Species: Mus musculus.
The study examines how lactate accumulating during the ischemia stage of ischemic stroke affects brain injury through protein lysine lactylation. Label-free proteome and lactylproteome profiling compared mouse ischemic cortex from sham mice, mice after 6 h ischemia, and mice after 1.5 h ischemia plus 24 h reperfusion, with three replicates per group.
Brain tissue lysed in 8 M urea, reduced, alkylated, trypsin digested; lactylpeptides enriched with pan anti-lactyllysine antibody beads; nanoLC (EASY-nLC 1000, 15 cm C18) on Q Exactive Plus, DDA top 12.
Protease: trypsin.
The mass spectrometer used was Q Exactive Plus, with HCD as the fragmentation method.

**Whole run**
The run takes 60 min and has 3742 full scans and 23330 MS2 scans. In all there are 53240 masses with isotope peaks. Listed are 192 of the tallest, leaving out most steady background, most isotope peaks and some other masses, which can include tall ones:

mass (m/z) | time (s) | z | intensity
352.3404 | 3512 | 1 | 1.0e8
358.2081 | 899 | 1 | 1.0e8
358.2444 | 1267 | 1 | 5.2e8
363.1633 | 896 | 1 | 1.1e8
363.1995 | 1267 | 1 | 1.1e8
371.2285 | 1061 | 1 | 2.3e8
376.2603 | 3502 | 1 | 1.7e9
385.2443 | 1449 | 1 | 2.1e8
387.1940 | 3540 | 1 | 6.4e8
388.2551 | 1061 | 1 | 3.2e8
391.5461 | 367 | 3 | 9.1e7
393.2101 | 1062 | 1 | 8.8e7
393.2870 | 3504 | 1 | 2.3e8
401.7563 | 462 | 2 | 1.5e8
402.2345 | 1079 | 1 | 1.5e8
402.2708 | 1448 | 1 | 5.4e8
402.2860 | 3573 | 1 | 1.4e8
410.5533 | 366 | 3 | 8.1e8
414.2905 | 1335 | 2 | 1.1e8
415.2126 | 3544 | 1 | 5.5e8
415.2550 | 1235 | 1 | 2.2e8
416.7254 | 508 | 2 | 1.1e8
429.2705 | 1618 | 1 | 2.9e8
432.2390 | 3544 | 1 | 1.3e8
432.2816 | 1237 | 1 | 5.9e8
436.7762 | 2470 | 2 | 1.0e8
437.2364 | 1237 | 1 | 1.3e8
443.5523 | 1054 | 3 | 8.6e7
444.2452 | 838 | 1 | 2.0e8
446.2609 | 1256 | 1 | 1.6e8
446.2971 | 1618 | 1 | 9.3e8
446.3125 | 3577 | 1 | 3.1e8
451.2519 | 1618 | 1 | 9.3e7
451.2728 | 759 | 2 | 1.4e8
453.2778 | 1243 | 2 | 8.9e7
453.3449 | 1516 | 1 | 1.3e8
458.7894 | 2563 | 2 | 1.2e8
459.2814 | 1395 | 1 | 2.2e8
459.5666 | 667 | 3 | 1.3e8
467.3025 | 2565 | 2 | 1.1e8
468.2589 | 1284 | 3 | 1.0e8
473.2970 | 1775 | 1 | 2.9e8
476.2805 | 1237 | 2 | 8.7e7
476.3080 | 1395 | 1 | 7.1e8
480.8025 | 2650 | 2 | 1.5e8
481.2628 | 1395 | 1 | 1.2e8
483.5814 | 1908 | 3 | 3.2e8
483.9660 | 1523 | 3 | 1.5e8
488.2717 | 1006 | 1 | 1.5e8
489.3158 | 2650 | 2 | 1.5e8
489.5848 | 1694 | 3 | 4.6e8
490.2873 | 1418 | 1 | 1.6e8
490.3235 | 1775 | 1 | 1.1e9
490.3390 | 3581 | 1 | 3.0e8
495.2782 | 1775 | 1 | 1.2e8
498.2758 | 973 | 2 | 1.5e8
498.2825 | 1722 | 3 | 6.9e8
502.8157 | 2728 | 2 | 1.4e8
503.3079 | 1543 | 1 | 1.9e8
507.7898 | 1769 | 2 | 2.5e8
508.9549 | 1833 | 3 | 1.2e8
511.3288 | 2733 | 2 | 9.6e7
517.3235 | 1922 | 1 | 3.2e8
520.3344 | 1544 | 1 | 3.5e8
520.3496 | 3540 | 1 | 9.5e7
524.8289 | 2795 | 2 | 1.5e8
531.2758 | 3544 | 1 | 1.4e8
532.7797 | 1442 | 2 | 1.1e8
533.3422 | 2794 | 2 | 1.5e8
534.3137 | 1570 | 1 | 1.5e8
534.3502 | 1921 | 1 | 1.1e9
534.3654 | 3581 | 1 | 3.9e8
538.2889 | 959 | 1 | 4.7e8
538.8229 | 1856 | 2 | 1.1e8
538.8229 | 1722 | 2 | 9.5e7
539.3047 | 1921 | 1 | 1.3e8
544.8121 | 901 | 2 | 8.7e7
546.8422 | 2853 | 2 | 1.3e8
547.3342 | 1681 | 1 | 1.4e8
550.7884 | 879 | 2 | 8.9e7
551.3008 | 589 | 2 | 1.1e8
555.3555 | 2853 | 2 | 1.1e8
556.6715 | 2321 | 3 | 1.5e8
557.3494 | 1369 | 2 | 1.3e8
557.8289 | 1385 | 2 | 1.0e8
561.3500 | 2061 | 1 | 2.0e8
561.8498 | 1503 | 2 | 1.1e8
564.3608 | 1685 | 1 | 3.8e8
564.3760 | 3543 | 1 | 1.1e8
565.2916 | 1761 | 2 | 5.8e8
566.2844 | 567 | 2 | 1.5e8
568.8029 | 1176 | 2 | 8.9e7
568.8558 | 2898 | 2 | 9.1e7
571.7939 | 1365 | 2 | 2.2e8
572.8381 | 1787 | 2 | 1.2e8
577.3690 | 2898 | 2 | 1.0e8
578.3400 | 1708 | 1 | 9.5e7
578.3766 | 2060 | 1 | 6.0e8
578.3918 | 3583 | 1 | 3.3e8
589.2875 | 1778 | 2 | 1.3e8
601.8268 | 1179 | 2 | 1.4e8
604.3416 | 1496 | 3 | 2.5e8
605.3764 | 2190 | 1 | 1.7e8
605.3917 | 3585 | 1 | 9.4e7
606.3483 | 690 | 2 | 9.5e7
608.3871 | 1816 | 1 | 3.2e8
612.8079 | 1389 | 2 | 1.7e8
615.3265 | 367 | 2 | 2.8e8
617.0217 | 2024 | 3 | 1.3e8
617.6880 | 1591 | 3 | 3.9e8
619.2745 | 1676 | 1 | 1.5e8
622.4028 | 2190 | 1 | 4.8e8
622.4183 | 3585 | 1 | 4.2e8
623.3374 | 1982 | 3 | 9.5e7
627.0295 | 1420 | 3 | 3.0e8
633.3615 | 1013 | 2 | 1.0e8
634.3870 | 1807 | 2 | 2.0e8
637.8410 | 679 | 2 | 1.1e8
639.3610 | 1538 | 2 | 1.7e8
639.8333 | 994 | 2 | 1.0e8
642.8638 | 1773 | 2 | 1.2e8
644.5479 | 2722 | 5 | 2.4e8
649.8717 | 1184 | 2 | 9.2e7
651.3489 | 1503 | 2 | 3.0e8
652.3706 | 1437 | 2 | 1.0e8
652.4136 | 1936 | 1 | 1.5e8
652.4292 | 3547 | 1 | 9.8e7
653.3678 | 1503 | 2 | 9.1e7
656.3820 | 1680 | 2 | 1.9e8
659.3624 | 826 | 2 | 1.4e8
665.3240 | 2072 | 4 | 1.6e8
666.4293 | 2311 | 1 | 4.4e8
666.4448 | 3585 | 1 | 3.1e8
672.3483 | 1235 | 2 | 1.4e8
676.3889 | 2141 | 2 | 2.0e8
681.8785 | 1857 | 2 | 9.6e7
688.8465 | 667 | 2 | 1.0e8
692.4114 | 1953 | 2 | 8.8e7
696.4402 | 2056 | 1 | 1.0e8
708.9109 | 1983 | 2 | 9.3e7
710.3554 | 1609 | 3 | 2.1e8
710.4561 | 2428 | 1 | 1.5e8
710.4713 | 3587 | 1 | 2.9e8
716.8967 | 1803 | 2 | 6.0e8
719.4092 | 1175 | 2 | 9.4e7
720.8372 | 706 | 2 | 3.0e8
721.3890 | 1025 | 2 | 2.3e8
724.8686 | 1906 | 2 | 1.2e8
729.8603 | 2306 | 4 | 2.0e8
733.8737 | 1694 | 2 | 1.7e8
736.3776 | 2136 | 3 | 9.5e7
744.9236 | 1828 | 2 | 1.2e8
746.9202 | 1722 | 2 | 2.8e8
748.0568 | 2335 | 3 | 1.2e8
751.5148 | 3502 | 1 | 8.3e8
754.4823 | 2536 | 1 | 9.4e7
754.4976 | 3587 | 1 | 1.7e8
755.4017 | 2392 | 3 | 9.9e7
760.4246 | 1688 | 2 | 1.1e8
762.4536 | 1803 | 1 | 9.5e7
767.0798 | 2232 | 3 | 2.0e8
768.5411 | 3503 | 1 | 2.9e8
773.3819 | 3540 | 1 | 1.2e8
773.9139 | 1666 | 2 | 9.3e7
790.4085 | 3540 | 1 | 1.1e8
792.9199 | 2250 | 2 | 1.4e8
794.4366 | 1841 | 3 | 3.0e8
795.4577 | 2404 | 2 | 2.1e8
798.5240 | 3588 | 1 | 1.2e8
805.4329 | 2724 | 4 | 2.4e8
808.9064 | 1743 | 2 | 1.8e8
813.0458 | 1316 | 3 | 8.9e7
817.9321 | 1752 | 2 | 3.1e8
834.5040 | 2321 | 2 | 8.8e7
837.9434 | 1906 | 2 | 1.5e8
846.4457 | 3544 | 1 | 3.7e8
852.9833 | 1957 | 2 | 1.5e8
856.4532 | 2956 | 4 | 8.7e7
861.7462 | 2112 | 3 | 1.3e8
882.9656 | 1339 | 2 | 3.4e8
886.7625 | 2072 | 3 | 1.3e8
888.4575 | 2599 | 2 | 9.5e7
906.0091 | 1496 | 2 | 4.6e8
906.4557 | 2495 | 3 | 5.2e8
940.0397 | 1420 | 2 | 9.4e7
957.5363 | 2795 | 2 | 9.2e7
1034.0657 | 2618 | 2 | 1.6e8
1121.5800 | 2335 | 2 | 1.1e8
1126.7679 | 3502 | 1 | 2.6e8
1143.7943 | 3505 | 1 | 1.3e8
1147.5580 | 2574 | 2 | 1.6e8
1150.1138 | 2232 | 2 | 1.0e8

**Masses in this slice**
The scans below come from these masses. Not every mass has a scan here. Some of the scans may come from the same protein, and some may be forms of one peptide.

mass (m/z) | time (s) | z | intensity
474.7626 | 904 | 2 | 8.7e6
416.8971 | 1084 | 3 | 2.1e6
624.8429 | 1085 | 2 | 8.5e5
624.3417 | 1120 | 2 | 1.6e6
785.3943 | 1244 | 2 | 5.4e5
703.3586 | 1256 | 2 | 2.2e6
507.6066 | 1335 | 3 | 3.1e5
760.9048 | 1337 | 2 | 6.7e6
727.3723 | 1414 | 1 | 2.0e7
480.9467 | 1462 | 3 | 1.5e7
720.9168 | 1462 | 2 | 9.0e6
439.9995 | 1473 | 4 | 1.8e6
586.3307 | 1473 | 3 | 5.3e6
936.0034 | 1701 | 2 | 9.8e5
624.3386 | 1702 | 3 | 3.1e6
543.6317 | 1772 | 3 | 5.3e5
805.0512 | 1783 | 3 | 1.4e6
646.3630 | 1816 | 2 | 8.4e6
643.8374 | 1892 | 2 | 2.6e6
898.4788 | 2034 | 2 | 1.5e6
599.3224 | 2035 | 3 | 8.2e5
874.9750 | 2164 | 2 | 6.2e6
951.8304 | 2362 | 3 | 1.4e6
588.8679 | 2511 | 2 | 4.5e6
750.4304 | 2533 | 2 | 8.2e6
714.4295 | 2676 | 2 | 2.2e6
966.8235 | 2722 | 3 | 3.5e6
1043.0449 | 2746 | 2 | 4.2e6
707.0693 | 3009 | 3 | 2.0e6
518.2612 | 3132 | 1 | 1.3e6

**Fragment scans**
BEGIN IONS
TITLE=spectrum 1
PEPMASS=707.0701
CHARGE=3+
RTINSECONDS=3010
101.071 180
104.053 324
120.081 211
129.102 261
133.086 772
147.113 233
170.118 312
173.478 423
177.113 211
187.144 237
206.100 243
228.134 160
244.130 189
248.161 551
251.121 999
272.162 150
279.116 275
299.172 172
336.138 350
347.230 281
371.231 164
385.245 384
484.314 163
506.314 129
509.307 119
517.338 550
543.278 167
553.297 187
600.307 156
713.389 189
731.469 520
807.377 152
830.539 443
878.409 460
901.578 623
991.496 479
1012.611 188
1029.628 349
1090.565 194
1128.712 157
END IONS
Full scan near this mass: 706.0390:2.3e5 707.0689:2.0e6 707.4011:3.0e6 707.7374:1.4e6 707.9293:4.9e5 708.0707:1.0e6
Assignments: 147.11 -> y1 | 248.16 -> y2 | 347.23 -> y3 | 517.34 -> y5 | 731.47 -> y6 | 830.54 -> y7 | 901.58 -> y8 | 1029.63 -> y9 | 1128.71 -> y10 | 279.12 -> b2 | 336.14 -> b3 | 807.38 -> b7 | 878.41 -> b8 | 991.50 -> b9 | 1090.57 -> b10 | 129.10 -> y1-H2O | 1012.61 -> y9-NH3 | 506.31 -> y9-H2O(2+) | 251.12 -> a2 | 228.13 -> int VQ | 244.13 -> int DK | 272.16 -> int K(+86.04)G | 299.17 -> int VQA | 371.23 -> int VK(+86.04)G | 385.25 -> int AVK(+86.04) | 484.31 -> int VK(+86.04)GL | 101.07 -> Q immonium | 104.05 -> M immonium | 120.08 -> F immonium
What it could be:
1. MFGIDKDAIVQAVK(+86.04)GLVTK | 0.90

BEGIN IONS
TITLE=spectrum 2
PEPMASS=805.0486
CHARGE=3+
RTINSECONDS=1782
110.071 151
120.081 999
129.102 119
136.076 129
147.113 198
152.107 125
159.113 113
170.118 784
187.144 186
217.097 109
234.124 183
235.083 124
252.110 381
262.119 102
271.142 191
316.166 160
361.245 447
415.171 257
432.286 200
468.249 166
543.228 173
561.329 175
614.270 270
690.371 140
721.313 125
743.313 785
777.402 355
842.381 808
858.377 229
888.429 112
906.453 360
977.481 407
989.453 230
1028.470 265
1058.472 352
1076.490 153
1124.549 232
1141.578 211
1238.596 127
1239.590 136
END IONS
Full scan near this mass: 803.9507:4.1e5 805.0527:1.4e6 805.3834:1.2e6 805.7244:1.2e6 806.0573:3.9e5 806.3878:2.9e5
Assignments: 147.11 -> y1 | 361.25 -> y2 | 432.29 -> y3 | 561.33 -> y4 | 690.37 -> y5 | 777.40 -> y6 | 906.45 -> y7 | 977.48 -> y8 | 1124.55 -> y9 | 1238.60 -> y10 | 252.11 -> b2 | 415.17 -> b3 | 543.23 -> b4 | 614.27 -> b5 | 743.31 -> b6 | 842.38 -> b7 | 989.45 -> b8 | 1076.49 -> b9 | 129.10 -> y1-H2O | 888.43 -> y7-H2O | 235.08 -> b2-NH3 | 1058.47 -> b9-H2O | 234.12 -> int NF-CO | 262.12 -> int NF | 110.07 -> H immonium | 120.08 -> F immonium | 136.08 -> Y immonium | 1239.59 -> y10 isotope
What it could be:
1. NHYQAEVFSVNFAESEEAK(+86.04)K | 0.90

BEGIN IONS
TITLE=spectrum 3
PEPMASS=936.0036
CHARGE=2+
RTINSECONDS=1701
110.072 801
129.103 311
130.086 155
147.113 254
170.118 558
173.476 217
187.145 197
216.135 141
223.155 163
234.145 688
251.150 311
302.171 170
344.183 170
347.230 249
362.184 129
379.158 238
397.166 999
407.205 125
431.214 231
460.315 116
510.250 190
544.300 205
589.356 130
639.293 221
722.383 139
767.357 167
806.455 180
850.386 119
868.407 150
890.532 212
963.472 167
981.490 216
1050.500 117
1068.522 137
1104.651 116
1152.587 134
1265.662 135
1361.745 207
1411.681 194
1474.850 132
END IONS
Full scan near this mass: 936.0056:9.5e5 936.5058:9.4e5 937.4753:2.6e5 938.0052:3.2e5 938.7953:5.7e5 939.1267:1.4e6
Assignments: 147.11 -> y1 | 234.15 -> y2 | 347.23 -> y3 | 460.32 -> y4 | 589.36 -> y5 | 890.53 -> y7 | 1104.65 -> y9 | 1361.75 -> y11 | 1474.85 -> y12 | 806.46 -> y13(2+) | 397.17 -> b3 | 510.25 -> b4 | 639.29 -> b5 | 767.36 -> b6 | 868.41 -> b7 | 981.49 -> b8 | 1068.52 -> b9 | 1411.68 -> b11 | 129.10 -> y1-H2O | 130.09 -> y1-NH3 | 216.14 -> y2-H2O | 379.16 -> b3-H2O | 850.39 -> b7-H2O | 963.47 -> b8-H2O | 1050.50 -> b9-H2O | 223.16 -> int HL-CO | 251.15 -> int HL | 302.17 -> int SK(+86.04) | 344.18 -> int K(+86.04)E | 431.21 -> int SK(+86.04)E | 544.30 -> int LSK(+86.04)E | 110.07 -> H immonium
What it could be:
1. MQHLEQTLSK(+86.04)ELISK | 0.90

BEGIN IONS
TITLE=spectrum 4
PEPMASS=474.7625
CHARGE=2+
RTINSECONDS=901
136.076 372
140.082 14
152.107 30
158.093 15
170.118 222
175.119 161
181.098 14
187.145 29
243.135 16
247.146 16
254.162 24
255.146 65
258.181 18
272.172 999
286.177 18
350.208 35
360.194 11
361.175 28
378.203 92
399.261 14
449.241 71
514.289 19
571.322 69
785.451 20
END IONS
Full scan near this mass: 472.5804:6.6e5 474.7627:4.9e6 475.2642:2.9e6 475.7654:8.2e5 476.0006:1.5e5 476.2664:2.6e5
Assignments: 175.12 -> y1 | 272.17 -> y2 | 571.32 -> y5 | 785.45 -> y6 | 378.20 -> b2 | 449.24 -> b3 | 158.09 -> y1-NH3 | 254.16 -> y2-H2O | 255.15 -> y2-NH3 | 360.19 -> b2-H2O | 361.18 -> b2-NH3 | 350.21 -> a2 | 258.18 -> int K(+86.04)A-CO | 286.18 -> int K(+86.04)A | 399.26 -> int K(+86.04)AL | 514.29 -> int K(+86.04)ALD | 136.08 -> Y immonium
What it could be:
1. YK(+86.04)ALDPR | 0.90

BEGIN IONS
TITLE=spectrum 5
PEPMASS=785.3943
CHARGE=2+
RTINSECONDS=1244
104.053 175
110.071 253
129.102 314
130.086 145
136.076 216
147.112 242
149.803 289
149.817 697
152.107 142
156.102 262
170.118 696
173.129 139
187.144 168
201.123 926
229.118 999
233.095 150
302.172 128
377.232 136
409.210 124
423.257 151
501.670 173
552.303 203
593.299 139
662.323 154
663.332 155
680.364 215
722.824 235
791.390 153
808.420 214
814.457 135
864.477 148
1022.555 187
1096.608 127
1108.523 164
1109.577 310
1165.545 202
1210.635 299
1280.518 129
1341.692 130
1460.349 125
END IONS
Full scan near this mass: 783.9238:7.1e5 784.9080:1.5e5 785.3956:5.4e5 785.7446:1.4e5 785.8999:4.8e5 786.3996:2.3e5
Assignments: 147.11 -> y1 | 423.26 -> y3 | 552.30 -> y4 | 680.36 -> y5 | 808.42 -> y6 | 1022.56 -> y7 | 1109.58 -> y8 | 1210.64 -> y9 | 1341.69 -> y10 | 229.12 -> b2 | 129.10 -> y1-H2O | 130.09 -> y1-NH3 | 663.33 -> y5-NH3 | 791.39 -> y6-NH3 | 201.12 -> a2 | 233.10 -> int MT | 302.17 -> int SK(+86.04) | 104.05 -> M immonium | 136.08 -> Y immonium
What it could be:
1. VEMTSK(+86.04)QQEYLK | 0.90

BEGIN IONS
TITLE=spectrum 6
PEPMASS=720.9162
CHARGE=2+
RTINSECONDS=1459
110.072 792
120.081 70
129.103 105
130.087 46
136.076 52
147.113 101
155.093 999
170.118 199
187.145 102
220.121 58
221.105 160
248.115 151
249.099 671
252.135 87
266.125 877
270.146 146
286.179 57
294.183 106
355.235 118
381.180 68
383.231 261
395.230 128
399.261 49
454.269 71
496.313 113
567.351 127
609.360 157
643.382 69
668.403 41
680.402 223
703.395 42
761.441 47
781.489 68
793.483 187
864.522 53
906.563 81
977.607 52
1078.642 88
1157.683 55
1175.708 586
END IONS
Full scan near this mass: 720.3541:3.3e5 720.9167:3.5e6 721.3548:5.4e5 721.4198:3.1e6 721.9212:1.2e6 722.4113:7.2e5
Assignments: 147.11 -> y1 | 294.18 -> y2 | 395.23 -> y3 | 609.36 -> y4 | 680.40 -> y5 | 793.48 -> y6 | 906.56 -> y7 | 977.61 -> y8 | 1175.71 -> y10 | 266.13 -> b2 | 761.44 -> b7 | 129.10 -> y1-H2O | 130.09 -> y1-NH3 | 643.38 -> y11-H2O(2+) | 248.12 -> b2-H2O | 249.10 -> b2-NH3 | 252.14 -> int PTA-H2O | 270.15 -> int PTA | 286.18 -> int AK(+86.04) | 383.23 -> int PTAI | 399.26 -> int IAK(+86.04) | 496.31 -> int PTAII | 567.35 -> int PTAIIA | 110.07 -> H immonium | 120.08 -> F immonium
What it could be:
1. HQPTAIIAK(+86.04)TFK | 0.90

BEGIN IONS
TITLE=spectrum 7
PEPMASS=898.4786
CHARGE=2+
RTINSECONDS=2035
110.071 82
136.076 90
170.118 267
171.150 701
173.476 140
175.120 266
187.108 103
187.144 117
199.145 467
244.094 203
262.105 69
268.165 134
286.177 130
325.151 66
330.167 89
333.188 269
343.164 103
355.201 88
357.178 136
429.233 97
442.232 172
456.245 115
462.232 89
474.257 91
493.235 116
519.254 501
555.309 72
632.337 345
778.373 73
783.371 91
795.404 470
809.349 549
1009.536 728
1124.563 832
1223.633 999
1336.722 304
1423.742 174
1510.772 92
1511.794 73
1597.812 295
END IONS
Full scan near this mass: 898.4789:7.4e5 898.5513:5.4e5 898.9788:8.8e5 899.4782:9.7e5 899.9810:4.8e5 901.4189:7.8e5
Assignments: 175.12 -> y1 | 333.19 -> y3 | 462.23 -> y4 | 519.25 -> y5 | 632.34 -> y6 | 795.40 -> y7 | 1009.54 -> y8 | 1124.56 -> y9 | 1223.63 -> y10 | 1336.72 -> y11 | 1423.74 -> y12 | 1510.77 -> y13 | 1597.81 -> y14 | 199.15 -> b2 | 286.18 -> b3 | 778.37 -> y7-NH3 | 268.17 -> b3-H2O | 355.20 -> b4-H2O | 442.23 -> b5-H2O | 171.15 -> a2 | 187.11 -> int VS | 244.09 -> int SSS-H2O | 262.11 -> int SSS | 330.17 -> int DK(+86.04) | 429.23 -> int VDK(+86.04) | 493.24 -> int DK(+86.04)Y | 136.08 -> Y immonium
What it could be:
1. VVSSSIVDK(+86.04)YIGESAR | 0.90

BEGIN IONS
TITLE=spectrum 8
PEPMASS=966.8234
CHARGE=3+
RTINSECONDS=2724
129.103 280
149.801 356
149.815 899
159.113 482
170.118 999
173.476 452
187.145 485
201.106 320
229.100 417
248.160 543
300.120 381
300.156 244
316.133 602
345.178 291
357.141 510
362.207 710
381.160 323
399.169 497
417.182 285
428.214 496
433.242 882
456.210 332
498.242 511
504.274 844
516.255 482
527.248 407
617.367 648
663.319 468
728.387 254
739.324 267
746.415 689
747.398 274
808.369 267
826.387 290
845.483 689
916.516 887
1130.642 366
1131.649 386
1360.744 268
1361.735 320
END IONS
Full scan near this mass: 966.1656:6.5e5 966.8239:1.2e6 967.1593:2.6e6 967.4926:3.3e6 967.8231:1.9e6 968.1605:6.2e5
Assignments: 248.16 -> y2 | 362.21 -> y3 | 433.24 -> y4 | 504.27 -> y5 | 617.37 -> y6 | 746.42 -> y7 | 845.48 -> y8 | 916.52 -> y9 | 1130.64 -> y10 | 1360.74 -> y12 | 129.10 -> y1-H2O | 345.18 -> y3-NH3 | 728.39 -> y7-H2O | 159.11 -> a2 | 300.12 -> int PSD | 300.16 -> int AVE | 316.13 -> int PMS | 357.14 -> int PSDG | 417.18 -> int PMST | 456.21 -> int PSDGV | 516.26 -> int PMSTV | 527.25 -> int PSDGVA | 663.32 -> int PMSTVF | 1131.65 -> y10 isotope
What it could be:
1. SVPMSTVFYPSDGVATEK(+86.04)AVELAANTK | 0.40
2. none of these | 0.60

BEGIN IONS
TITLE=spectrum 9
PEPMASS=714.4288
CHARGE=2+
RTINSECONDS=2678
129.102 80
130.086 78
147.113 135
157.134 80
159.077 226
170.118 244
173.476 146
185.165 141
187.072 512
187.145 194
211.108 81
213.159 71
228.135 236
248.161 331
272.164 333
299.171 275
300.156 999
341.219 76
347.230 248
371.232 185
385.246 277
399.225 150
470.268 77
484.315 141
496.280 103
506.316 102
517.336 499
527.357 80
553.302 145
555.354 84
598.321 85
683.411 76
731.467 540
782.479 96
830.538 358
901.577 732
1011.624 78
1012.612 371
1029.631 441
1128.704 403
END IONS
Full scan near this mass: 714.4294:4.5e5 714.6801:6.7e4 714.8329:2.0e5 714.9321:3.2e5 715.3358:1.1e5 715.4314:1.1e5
Against scan 1, this peptide measures about 691.35 Da lighter. The peaks in common include scan 1's y2, y3, y5, y6, y7, y8, y9 and y10. Shifted by that mass: that scan's b9 to 300.16 (b3 here), b10 to 399.23 (b4 here).
Assignments: 147.11 -> y1 | 248.16 -> y2 | 347.23 -> y3 | 517.34 -> y5 | 731.47 -> y6 | 830.54 -> y7 | 901.58 -> y8 | 1029.63 -> y9 | 1128.70 -> y10 | 187.07 -> b2 | 300.16 -> b3 | 399.23 -> b4 | 598.32 -> b6 | 129.10 -> y1-H2O | 130.09 -> y1-NH3 | 1011.62 -> y9-H2O | 1012.61 -> y9-NH3 | 506.32 -> y9-H2O(2+) | 159.08 -> a2 | 272.16 -> a3 | 371.23 -> a4 | 185.17 -> int IV-CO | 213.16 -> int IV | 228.14 -> int VQ | 299.17 -> int VQA | 341.22 -> int IVQ | 385.25 -> int AVK(+86.04) | 484.32 -> int VK(+86.04)GL
What it could be:
1. DAIVQAVK(+86.04)GLVTK | 0.90

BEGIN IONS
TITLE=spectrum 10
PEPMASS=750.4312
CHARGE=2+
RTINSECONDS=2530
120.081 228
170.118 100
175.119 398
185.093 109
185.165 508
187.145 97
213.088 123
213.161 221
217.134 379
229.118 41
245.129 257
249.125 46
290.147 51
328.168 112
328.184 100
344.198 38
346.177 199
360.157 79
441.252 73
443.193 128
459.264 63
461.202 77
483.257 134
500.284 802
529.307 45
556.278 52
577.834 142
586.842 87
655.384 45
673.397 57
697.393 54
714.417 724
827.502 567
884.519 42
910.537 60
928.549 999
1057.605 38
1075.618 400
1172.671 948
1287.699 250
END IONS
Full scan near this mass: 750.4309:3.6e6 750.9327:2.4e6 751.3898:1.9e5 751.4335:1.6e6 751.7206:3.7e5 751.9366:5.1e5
Assignments: 175.12 -> y1 | 290.15 -> y2 | 500.28 -> y4 | 714.42 -> y5 | 827.50 -> y6 | 928.55 -> y7 | 1075.62 -> y8 | 1172.67 -> y9 | 586.84 -> y9(2+) | 1287.70 -> y10 | 213.16 -> b2 | 328.18 -> b3 | 483.26 -> y4-NH3 | 697.39 -> y5-NH3 | 910.54 -> y7-H2O | 1057.61 -> y8-H2O | 529.31 -> y8-H2O(2+) | 577.83 -> y9-H2O(2+) | 185.17 -> a2 | 185.09 -> int DP-CO | 213.09 -> int DP | 217.13 -> int PF-CO | 229.12 -> int LD | 245.13 -> int PF | 249.13 -> int FT | 328.17 -> int PFT-H2O | 346.18 -> int PFT | 360.16 -> int DPF | 459.26 -> int PFTI | 461.20 -> int DPFT | 673.40 -> int PFTIK(+86.04) | 120.08 -> F immonium
What it could be:
1. VLDPFTIK(+86.04)PLDR | 0.90

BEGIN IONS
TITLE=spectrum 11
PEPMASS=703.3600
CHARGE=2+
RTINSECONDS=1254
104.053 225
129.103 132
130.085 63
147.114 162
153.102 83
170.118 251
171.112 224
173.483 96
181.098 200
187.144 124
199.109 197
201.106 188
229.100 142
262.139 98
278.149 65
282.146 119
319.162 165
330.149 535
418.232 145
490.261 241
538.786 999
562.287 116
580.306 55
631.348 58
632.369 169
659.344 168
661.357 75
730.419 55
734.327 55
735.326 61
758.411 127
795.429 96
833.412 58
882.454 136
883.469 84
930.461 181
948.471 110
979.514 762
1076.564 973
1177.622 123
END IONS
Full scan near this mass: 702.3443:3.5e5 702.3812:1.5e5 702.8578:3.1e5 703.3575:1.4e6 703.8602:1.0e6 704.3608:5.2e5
Assignments: 147.11 -> y1 | 262.14 -> y2 | 319.16 -> y3 | 418.23 -> y4 | 632.37 -> y5 | 795.43 -> y6 | 882.45 -> y7 | 979.51 -> y8 | 490.26 -> y8(2+) | 1076.56 -> y9 | 538.79 -> y9(2+) | 1177.62 -> y10 | 229.10 -> b2 | 330.15 -> b3 | 129.10 -> y1-H2O | 130.09 -> y1-NH3 | 580.31 -> y10-H2O(2+) | 201.11 -> a2 | 171.11 -> int PT-CO | 181.10 -> int PT-H2O | 199.11 -> int PT | 282.15 -> int PPS | 562.29 -> int PSYK(+86.04) | 659.34 -> int PPSYK(+86.04) | 661.36 -> int PSYK(+86.04)V | 758.41 -> int PPSYK(+86.04)V | 104.05 -> M immonium
What it could be:
1. MPTPPSYK(+86.04)VGDK | 0.90

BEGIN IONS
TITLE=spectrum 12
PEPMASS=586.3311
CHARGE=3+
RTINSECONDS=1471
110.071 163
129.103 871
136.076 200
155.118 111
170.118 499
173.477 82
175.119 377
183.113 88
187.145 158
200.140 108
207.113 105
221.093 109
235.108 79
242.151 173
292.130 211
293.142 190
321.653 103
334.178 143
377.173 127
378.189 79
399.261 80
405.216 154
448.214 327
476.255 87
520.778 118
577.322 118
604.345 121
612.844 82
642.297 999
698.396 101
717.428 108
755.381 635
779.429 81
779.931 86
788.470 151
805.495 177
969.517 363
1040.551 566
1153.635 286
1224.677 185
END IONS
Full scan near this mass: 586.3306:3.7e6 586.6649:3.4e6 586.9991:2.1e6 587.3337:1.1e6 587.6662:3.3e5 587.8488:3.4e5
Assignments: 175.12 -> y1 | 377.17 -> y3 | 448.21 -> y4 | 293.14 -> y5(2+) | 642.30 -> y6 | 321.65 -> y6(2+) | 755.38 -> y7 | 378.19 -> y7(2+) | 969.52 -> y8 | 1040.55 -> y9 | 520.78 -> y9(2+) | 1153.64 -> y10 | 577.32 -> y10(2+) | 1224.68 -> y11 | 612.84 -> y11(2+) | 779.43 -> y14(2+) | 200.14 -> b2 | 604.35 -> b6 | 717.43 -> b7 | 788.47 -> b8 | 476.26 -> y8-H2O(2+) | 183.11 -> b2-NH3 | 207.11 -> int AY-CO | 221.09 -> int YG | 235.11 -> int AY | 242.15 -> int GLA | 292.13 -> int AYG | 334.18 -> int YGL | 399.26 -> int LAK(+86.04) | 405.22 -> int AYGL | 110.07 -> H immonium | 136.08 -> Y immonium | 779.93 -> y14(2+) isotope
What it could be:
1. KAYGLALAK(+86.04)LGHASDR | 0.90

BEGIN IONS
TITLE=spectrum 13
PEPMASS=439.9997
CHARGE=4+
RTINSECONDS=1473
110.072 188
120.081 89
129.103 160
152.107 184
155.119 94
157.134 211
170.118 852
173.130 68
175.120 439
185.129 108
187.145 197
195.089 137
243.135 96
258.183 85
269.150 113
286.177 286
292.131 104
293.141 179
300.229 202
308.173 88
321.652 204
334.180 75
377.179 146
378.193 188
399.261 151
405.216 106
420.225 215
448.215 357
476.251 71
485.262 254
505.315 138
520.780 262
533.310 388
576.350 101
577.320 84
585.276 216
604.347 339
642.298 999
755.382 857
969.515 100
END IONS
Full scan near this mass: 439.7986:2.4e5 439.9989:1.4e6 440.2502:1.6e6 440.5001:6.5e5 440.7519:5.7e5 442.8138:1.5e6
The same neutral mass as scan 12, in a different charge state and at about the same time. The peaks in common include that scan's y5(2+), y6, y6(2+), y7, y7(2+), y8, y9(2+) and y10(2+).
Assignments: 175.12 -> y1 | 377.18 -> y3 | 448.22 -> y4 | 585.28 -> y5 | 293.14 -> y5(2+) | 642.30 -> y6 | 321.65 -> y6(2+) | 755.38 -> y7 | 378.19 -> y7(2+) | 969.52 -> y8 | 485.26 -> y8(2+) | 520.78 -> y9(2+) | 577.32 -> y10(2+) | 420.23 -> b4 | 533.31 -> b5 | 604.35 -> b6 | 476.25 -> y8-H2O(2+) | 505.32 -> a5 | 576.35 -> a6 | 157.13 -> int LA-CO | 185.13 -> int LA | 195.09 -> int GH | 258.18 -> int AK(+86.04)-CO | 286.18 -> int AK(+86.04) | 292.13 -> int AYG | 308.17 -> int LGH | 334.18 -> int YGL | 399.26 -> int LAK(+86.04) | 405.22 -> int AYGL | 110.07 -> H immonium
What it could be:
1. KAYGLALAK(+86.04)LGHASDR | 0.90

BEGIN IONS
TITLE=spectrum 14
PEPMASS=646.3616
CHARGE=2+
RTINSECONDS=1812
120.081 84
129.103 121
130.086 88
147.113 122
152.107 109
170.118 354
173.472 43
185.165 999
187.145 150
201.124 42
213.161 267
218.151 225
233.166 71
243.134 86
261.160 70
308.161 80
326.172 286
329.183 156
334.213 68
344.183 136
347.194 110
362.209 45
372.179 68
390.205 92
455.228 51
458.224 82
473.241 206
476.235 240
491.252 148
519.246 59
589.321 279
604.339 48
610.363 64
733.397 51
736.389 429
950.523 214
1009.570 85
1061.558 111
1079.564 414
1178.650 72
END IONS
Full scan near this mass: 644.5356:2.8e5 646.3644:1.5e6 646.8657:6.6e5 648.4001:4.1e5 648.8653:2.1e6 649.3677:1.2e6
Assignments: 147.11 -> y1 | 218.15 -> y2 | 347.19 -> y3 | 476.24 -> y4 | 589.32 -> y5 | 736.39 -> y6 | 950.52 -> y7 | 1079.56 -> y8 | 213.16 -> b2 | 129.10 -> y1-H2O | 130.09 -> y1-NH3 | 201.12 -> y2-NH3 | 329.18 -> y3-H2O | 458.22 -> y4-H2O | 1061.56 -> y8-H2O | 185.17 -> a2 | 233.17 -> int FL-CO | 243.13 -> int LE | 261.16 -> int FL | 326.17 -> int EK(+86.04)-H2O | 334.21 -> int K(+86.04)F-CO | 344.18 -> int EK(+86.04) | 362.21 -> int K(+86.04)F | 372.18 -> int LEE | 390.21 -> int FLE | 473.24 -> int EK(+86.04)F-H2O | 491.25 -> int EK(+86.04)F | 519.25 -> int FLEE | 604.34 -> int EK(+86.04)FL | 120.08 -> F immonium
What it could be:
1. LVEK(+86.04)FLEEAK | 0.90

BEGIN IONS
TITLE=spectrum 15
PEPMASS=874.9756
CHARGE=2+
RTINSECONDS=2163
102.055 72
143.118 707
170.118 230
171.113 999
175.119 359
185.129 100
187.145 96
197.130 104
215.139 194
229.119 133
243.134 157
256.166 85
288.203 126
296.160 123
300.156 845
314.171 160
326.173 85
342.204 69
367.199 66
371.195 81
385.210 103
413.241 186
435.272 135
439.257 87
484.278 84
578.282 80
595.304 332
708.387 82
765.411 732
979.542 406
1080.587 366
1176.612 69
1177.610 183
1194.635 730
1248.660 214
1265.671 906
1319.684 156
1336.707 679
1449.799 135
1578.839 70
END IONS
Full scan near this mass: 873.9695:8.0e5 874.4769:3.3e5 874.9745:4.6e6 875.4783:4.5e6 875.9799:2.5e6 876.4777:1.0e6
Assignments: 175.12 -> y1 | 288.20 -> y2 | 435.27 -> y3 | 595.30 -> y4 | 708.39 -> y5 | 765.41 -> y6 | 979.54 -> y7 | 1080.59 -> y8 | 1194.64 -> y9 | 1265.67 -> y10 | 1336.71 -> y11 | 1449.80 -> y12 | 1578.84 -> y13 | 171.11 -> b2 | 300.16 -> b3 | 413.24 -> b4 | 484.28 -> b5 | 578.28 -> y4-NH3 | 1177.61 -> y9-NH3 | 1319.68 -> y11-NH3 | 143.12 -> a2 | 185.13 -> int LA | 215.14 -> int EL-CO | 229.12 -> int VE | 243.13 -> int EL | 256.17 -> int LAA | 296.16 -> int ELA-H2O | 314.17 -> int ELA | 342.20 -> int VEL | 385.21 -> int ELAA | 102.06 -> E immonium
What it could be:
1. AVELAANTK(+86.04)GIC(+57.02)FIR | 0.90

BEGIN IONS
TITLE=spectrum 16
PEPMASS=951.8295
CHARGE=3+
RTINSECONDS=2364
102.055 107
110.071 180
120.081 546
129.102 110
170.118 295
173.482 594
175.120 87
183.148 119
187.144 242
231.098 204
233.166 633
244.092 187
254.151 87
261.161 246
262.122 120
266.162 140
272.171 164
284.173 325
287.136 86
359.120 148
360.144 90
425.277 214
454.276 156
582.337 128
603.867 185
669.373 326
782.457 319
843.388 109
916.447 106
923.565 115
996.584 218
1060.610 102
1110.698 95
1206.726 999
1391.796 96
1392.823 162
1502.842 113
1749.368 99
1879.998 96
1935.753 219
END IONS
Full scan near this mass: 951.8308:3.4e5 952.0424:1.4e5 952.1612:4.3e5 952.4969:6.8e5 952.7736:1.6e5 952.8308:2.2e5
Assignments: 284.17 -> y2 | 454.28 -> y4 | 582.34 -> y5 | 669.37 -> y6 | 782.46 -> y7 | 996.58 -> y8 | 1206.73 -> y10 | 603.87 -> y10(2+) | 1391.80 -> y12 | 261.16 -> b2 | 129.10 -> y1-H2O | 266.16 -> y2-H2O | 1502.84 -> y13-H2O | 233.17 -> a2 | 231.10 -> int TE | 244.09 -> int EN | 262.12 -> int FN | 287.14 -> int SQA | 359.12 -> int N(+0.98)GAD | 360.14 -> int TEE | 425.28 -> int PLK(+86.04) | 102.06 -> E immonium | 110.07 -> H immonium | 120.08 -> F immonium
What it could be:
1. IFNN(+0.98)GADLSGITEENAPLK(+86.04)LSQAVHK | 0.35
2. IFN(+0.98)NGADLSGITEENAPLK(+86.04)LSQAVHK | 0.05
3. none of these | 0.60

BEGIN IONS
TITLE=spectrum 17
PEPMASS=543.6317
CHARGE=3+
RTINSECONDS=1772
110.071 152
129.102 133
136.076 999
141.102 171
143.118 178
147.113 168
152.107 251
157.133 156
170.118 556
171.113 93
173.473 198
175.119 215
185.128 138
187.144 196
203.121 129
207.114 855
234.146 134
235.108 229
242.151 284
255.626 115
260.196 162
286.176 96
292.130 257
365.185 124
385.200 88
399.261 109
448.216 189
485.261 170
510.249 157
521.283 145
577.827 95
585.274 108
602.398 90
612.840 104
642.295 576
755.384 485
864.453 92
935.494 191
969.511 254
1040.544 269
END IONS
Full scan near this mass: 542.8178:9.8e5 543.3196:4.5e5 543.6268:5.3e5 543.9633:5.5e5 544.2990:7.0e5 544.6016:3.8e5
Relative to scan 13, this peptide measures about 128.10 Da lighter. Shared peaks include that scan's y1, y4, y5, y6, y7, y8 and y8(2+). Shifted by that mass: that scan's b4 to 292.13 (b3 here).
Assignments: 175.12 -> y1 | 448.22 -> y4 | 585.27 -> y5 | 642.30 -> y6 | 755.38 -> y7 | 969.51 -> y8 | 485.26 -> y8(2+) | 1040.54 -> y9 | 612.84 -> y11(2+) | 235.11 -> b2 | 292.13 -> b3 | 207.11 -> a2 | 143.12 -> int GL-CO | 157.13 -> int LA-CO | 171.11 -> int GL | 185.13 -> int LA | 242.15 -> int GLA | 286.18 -> int AK(+86.04) | 399.26 -> int LAK(+86.04) | 110.07 -> H immonium | 136.08 -> Y immonium
What it could be:
1. AYGLALAK(+86.04)LGHASDR | 0.90

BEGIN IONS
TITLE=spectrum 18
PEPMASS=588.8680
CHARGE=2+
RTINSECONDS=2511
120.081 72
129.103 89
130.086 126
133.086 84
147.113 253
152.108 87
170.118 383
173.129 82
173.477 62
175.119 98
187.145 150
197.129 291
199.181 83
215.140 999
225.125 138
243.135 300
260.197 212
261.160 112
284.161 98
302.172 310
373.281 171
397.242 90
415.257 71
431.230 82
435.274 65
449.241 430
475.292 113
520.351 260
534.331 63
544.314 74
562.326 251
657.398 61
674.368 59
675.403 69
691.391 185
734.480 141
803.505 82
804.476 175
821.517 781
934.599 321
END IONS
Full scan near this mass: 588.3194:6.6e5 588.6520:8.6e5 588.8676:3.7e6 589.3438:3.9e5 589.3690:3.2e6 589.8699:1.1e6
Assignments: 147.11 -> y1 | 260.20 -> y2 | 373.28 -> y3 | 520.35 -> y4 | 734.48 -> y5 | 821.52 -> y6 | 934.60 -> y7 | 243.14 -> b2 | 129.10 -> y1-H2O | 130.09 -> y1-NH3 | 803.51 -> y6-H2O | 225.13 -> b2-H2O | 215.14 -> a2 | 261.16 -> int FL | 284.16 -> int SK(+86.04)-H2O | 302.17 -> int SK(+86.04) | 397.24 -> int ISK(+86.04)-H2O | 415.26 -> int ISK(+86.04) | 431.23 -> int SK(+86.04)F-H2O | 449.24 -> int SK(+86.04)F | 475.29 -> int K(+86.04)FL | 562.33 -> int ISK(+86.04)F | 120.08 -> F immonium
What it could be:
1. ELISK(+86.04)FLLK | 0.90

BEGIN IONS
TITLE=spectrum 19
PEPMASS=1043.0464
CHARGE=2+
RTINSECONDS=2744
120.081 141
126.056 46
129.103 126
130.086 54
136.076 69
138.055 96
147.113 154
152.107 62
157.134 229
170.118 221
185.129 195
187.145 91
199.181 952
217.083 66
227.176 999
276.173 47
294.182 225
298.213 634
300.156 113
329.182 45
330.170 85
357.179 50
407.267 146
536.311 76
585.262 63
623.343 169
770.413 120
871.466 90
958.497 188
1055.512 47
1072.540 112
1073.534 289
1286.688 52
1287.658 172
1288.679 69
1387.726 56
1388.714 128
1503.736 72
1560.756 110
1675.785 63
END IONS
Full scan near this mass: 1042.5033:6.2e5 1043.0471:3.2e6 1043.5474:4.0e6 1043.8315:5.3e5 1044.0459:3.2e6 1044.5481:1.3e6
Assignments: 147.11 -> y1 | 294.18 -> y2 | 407.27 -> y3 | 536.31 -> y4 | 623.34 -> y5 | 770.41 -> y6 | 871.47 -> y7 | 958.50 -> y8 | 1072.54 -> y9 | 1286.69 -> y10 | 1387.73 -> y11 | 227.18 -> b2 | 298.21 -> b3 | 129.10 -> y1-H2O | 130.09 -> y1-NH3 | 276.17 -> y2-H2O | 1055.51 -> y9-NH3 | 199.18 -> a2 | 157.13 -> int IA-CO | 185.13 -> int IA | 217.08 -> int DT | 300.16 -> int ALD | 329.18 -> int K(+86.04)N | 330.17 -> int SEL | 357.18 -> int ALDG | 120.08 -> F immonium
What it could be:
1. IIALDGDTK(+86.04)NSTFSELFK | 0.90

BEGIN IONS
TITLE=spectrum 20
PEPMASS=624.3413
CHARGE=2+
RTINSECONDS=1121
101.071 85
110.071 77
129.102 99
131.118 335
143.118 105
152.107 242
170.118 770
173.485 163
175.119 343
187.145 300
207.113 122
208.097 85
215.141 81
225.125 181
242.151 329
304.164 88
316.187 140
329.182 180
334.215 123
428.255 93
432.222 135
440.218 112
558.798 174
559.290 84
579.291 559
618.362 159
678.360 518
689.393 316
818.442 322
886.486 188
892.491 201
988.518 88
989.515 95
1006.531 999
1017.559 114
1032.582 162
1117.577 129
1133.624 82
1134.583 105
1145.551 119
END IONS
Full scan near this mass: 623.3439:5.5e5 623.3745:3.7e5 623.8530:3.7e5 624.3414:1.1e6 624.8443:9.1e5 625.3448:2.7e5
Assignments: 175.12 -> y1 | 304.16 -> y2 | 432.22 -> y3 | 579.29 -> y4 | 678.36 -> y5 | 892.49 -> y6 | 1006.53 -> y7 | 242.15 -> b2 | 988.52 -> y7-H2O | 989.52 -> y7-NH3 | 1117.58 -> y8-NH3 | 558.80 -> y8-H2O(2+) | 559.29 -> y8-NH3(2+) | 225.13 -> b2-NH3 | 329.18 -> int NK(+86.04) | 428.26 -> int NK(+86.04)V | 101.07 -> Q immonium
What it could be:
1. LQNK(+86.04)VFQER | 0.90

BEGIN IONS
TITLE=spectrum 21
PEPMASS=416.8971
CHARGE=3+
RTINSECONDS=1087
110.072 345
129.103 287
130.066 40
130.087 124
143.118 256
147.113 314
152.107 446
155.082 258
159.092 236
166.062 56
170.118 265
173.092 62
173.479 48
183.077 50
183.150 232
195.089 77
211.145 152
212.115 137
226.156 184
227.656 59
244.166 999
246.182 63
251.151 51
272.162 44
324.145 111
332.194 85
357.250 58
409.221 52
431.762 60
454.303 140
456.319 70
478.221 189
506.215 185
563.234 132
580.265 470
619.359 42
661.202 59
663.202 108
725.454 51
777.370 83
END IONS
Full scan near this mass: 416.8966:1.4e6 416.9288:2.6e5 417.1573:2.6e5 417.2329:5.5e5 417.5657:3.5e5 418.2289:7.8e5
Assignments: 147.11 -> y1 | 244.17 -> y2 | 357.25 -> y3 | 454.30 -> y4 | 227.66 -> y4(2+) | 725.45 -> y6 | 431.76 -> y7(2+) | 129.10 -> y1-H2O | 130.09 -> y1-NH3 | 226.16 -> y2-H2O | 183.08 -> b2-H2O | 506.22 -> b4-H2O | 563.23 -> b5-H2O | 777.37 -> b6-H2O | 173.09 -> a2 | 183.15 -> int PL-CO | 195.09 -> int HG | 211.15 -> int PL | 272.16 -> int GK(+86.04) | 324.15 -> int WH | 409.22 -> int HGK(+86.04) | 110.07 -> H immonium | 159.09 -> W immonium
What it could be:
1. EAWHGK(+86.04)PLPK | 0.90

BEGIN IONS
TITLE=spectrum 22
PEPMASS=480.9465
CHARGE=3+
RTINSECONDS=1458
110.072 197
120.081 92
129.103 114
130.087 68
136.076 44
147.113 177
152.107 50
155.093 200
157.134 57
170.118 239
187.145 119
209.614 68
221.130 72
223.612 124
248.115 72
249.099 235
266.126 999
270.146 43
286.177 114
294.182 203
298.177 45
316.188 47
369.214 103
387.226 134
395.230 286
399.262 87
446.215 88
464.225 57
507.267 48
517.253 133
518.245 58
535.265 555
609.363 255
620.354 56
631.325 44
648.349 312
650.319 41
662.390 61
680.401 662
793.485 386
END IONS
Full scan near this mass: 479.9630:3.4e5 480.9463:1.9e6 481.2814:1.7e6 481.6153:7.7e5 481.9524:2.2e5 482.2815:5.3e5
Same neutral mass as scan 6, in a different charge state and at about the same time. Shared peaks include that scan's b2, y1, y2, y3, y4, y5 and y6.
Assignments: 147.11 -> y1 | 294.18 -> y2 | 395.23 -> y3 | 609.36 -> y4 | 680.40 -> y5 | 793.49 -> y6 | 266.13 -> b2 | 464.23 -> b4 | 535.27 -> b5 | 648.35 -> b6 | 129.10 -> y1-H2O | 130.09 -> y1-NH3 | 662.39 -> y5-H2O | 248.12 -> b2-H2O | 249.10 -> b2-NH3 | 446.22 -> b4-H2O | 223.61 -> b4-H2O(2+) | 517.25 -> b5-H2O | 631.33 -> b6-NH3 | 507.27 -> a5 | 620.35 -> a6 | 270.15 -> int PTA | 286.18 -> int AK(+86.04) | 298.18 -> int K(+86.04)T-H2O | 316.19 -> int K(+86.04)T | 369.21 -> int AK(+86.04)T-H2O | 387.23 -> int AK(+86.04)T | 399.26 -> int IAK(+86.04) | 110.07 -> H immonium | 120.08 -> F immonium
What it could be:
1. HQPTAIIAK(+86.04)TFK | 0.90

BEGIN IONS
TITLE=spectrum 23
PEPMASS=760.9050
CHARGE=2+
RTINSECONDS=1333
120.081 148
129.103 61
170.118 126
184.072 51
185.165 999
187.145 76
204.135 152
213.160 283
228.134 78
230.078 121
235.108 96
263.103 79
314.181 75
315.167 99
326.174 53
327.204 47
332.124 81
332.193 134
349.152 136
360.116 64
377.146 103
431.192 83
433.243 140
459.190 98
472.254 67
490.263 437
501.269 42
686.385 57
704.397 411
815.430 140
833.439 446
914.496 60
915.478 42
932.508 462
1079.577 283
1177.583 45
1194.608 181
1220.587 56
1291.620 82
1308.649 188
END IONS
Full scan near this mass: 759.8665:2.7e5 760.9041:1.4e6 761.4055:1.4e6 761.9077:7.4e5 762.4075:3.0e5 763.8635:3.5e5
Assignments: 204.14 -> y2 | 332.19 -> y3 | 433.24 -> y4 | 490.26 -> y5 | 704.40 -> y6 | 833.44 -> y7 | 932.51 -> y8 | 1079.58 -> y9 | 1194.61 -> y10 | 1308.65 -> y11 | 213.16 -> b2 | 327.20 -> b3 | 129.10 -> y1-H2O | 314.18 -> y3-H2O | 315.17 -> y3-NH3 | 472.25 -> y5-H2O | 686.39 -> y6-H2O | 815.43 -> y7-H2O | 914.50 -> y8-H2O | 915.48 -> y8-NH3 | 1177.58 -> y10-NH3 | 1291.62 -> y11-NH3 | 185.17 -> a2 | 228.13 -> int IN | 230.08 -> int ND | 235.11 -> int DF-CO | 263.10 -> int DF | 377.15 -> int NDF | 501.27 -> int K(+86.04)GTQ | 120.08 -> F immonium
What it could be:
1. VINDFVEK(+86.04)GTQGK | 0.90

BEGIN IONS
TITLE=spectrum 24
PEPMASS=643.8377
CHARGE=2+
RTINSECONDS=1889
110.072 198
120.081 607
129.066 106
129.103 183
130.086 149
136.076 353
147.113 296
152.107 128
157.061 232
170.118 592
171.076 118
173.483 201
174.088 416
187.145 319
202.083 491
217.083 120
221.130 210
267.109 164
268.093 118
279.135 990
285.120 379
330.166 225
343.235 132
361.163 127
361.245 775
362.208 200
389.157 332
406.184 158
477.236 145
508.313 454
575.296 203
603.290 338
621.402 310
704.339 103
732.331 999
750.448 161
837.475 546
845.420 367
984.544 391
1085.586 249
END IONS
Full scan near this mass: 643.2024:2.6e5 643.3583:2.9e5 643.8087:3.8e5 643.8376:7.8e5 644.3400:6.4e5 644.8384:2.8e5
Assignments: 147.11 -> y1 | 361.25 -> y2 | 508.31 -> y3 | 621.40 -> y4 | 750.45 -> y5 | 837.48 -> y6 | 984.54 -> y7 | 1085.59 -> y8 | 202.08 -> b2 | 129.10 -> y1-H2O | 130.09 -> y1-NH3 | 343.24 -> y2-H2O | 285.12 -> b3-H2O | 174.09 -> a2 | 217.08 -> int SE | 330.17 -> int SEL | 362.21 -> int FK(+86.04) | 477.24 -> int FSEL | 120.08 -> F immonium
What it could be:
1. NSTFSELFK(+86.04)K | 0.90

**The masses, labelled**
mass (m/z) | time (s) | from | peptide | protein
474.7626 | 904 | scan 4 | YK(+86.04)ALDPR | Tkt
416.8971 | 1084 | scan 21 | EAWHGK(+86.04)PLPK | Tkt
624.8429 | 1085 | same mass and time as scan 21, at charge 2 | EAWHGK(+86.04)PLPK | Tkt
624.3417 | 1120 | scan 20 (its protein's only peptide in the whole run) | LQNK(+86.04)VFQER | Ubxn6 (rests on one peptide)
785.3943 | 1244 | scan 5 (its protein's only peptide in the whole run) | VEMTSK(+86.04)QQEYLK | Diablo (rests on one peptide)
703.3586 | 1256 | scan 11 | MPTPPSYK(+86.04)VGDK | Tkt
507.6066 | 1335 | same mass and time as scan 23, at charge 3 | VINDFVEK(+86.04)GTQGK | Serpina1a (or a close relative)
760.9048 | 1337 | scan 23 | VINDFVEK(+86.04)GTQGK | Serpina1a (or a close relative)
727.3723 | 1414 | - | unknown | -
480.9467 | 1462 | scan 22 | HQPTAIIAK(+86.04)TFK | Tkt
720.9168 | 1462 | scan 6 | HQPTAIIAK(+86.04)TFK | Tkt
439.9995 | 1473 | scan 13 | KAYGLALAK(+86.04)LGHASDR | Tkt
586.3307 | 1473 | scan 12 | KAYGLALAK(+86.04)LGHASDR | Tkt
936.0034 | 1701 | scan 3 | MQHLEQTLSK(+86.04)ELISK | Serpina1a (or a close relative)
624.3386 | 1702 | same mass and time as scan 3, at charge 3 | MQHLEQTLSK(+86.04)ELISK | Serpina1a (or a close relative)
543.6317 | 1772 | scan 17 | AYGLALAK(+86.04)LGHASDR | Tkt
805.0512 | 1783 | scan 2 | NHYQAEVFSVNFAESEEAK(+86.04)K | Serpina1a (or a close relative)
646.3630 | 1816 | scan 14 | LVEK(+86.04)FLEEAK | Serpina1a (or a close relative)
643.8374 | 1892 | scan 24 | NSTFSELFK(+86.04)K | Tkt
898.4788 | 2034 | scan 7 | VVSSSIVDK(+86.04)YIGESAR | Psmc6
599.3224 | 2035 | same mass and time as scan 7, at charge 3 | VVSSSIVDK(+86.04)YIGESAR | Psmc6
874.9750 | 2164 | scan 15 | AVELAANTK(+86.04)GIC(+57.02)FIR | Tkt
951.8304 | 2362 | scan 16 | IFNN(+0.98)GADLSGITEENAPLK(+86.04)LSQAVHK (only a guess) | Serpina1a (or a close relative), if the peptide is right
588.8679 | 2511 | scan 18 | ELISK(+86.04)FLLK | a variant or close relative of Serpina1a
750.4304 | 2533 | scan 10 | VLDPFTIK(+86.04)PLDR | Tkt
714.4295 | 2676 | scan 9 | DAIVQAVK(+86.04)GLVTK | Tkt
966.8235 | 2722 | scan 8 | SVPMSTVFYPSDGVATEK(+86.04)AVELAANTK (only a guess) | Tkt, if the peptide is right
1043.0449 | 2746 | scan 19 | IIALDGDTK(+86.04)NSTFSELFK | Tkt
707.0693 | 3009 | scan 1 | MFGIDKDAIVQAVK(+86.04)GLVTK | Tkt
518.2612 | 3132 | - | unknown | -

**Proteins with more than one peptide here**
- Scans 1, 4, 6, 9, 10, 11, 12, 13, 15, 17, 19, 21, 22 and 24: 12 peptides of Transketolase (Tkt, P40142). These scans cover residues 58-64, 233-244, 255-264, 303-314, 319-353, 457-471, 531-542 and 604-622 of its 623 residues. Scan 8 may belong here too.
- Scans 2, 3, 14, 18 and 23: 5 peptides of Alpha-1-antitrypsin 1-1 (Serpina1a, P07758) or of its close relatives. Scan 16 may belong here too.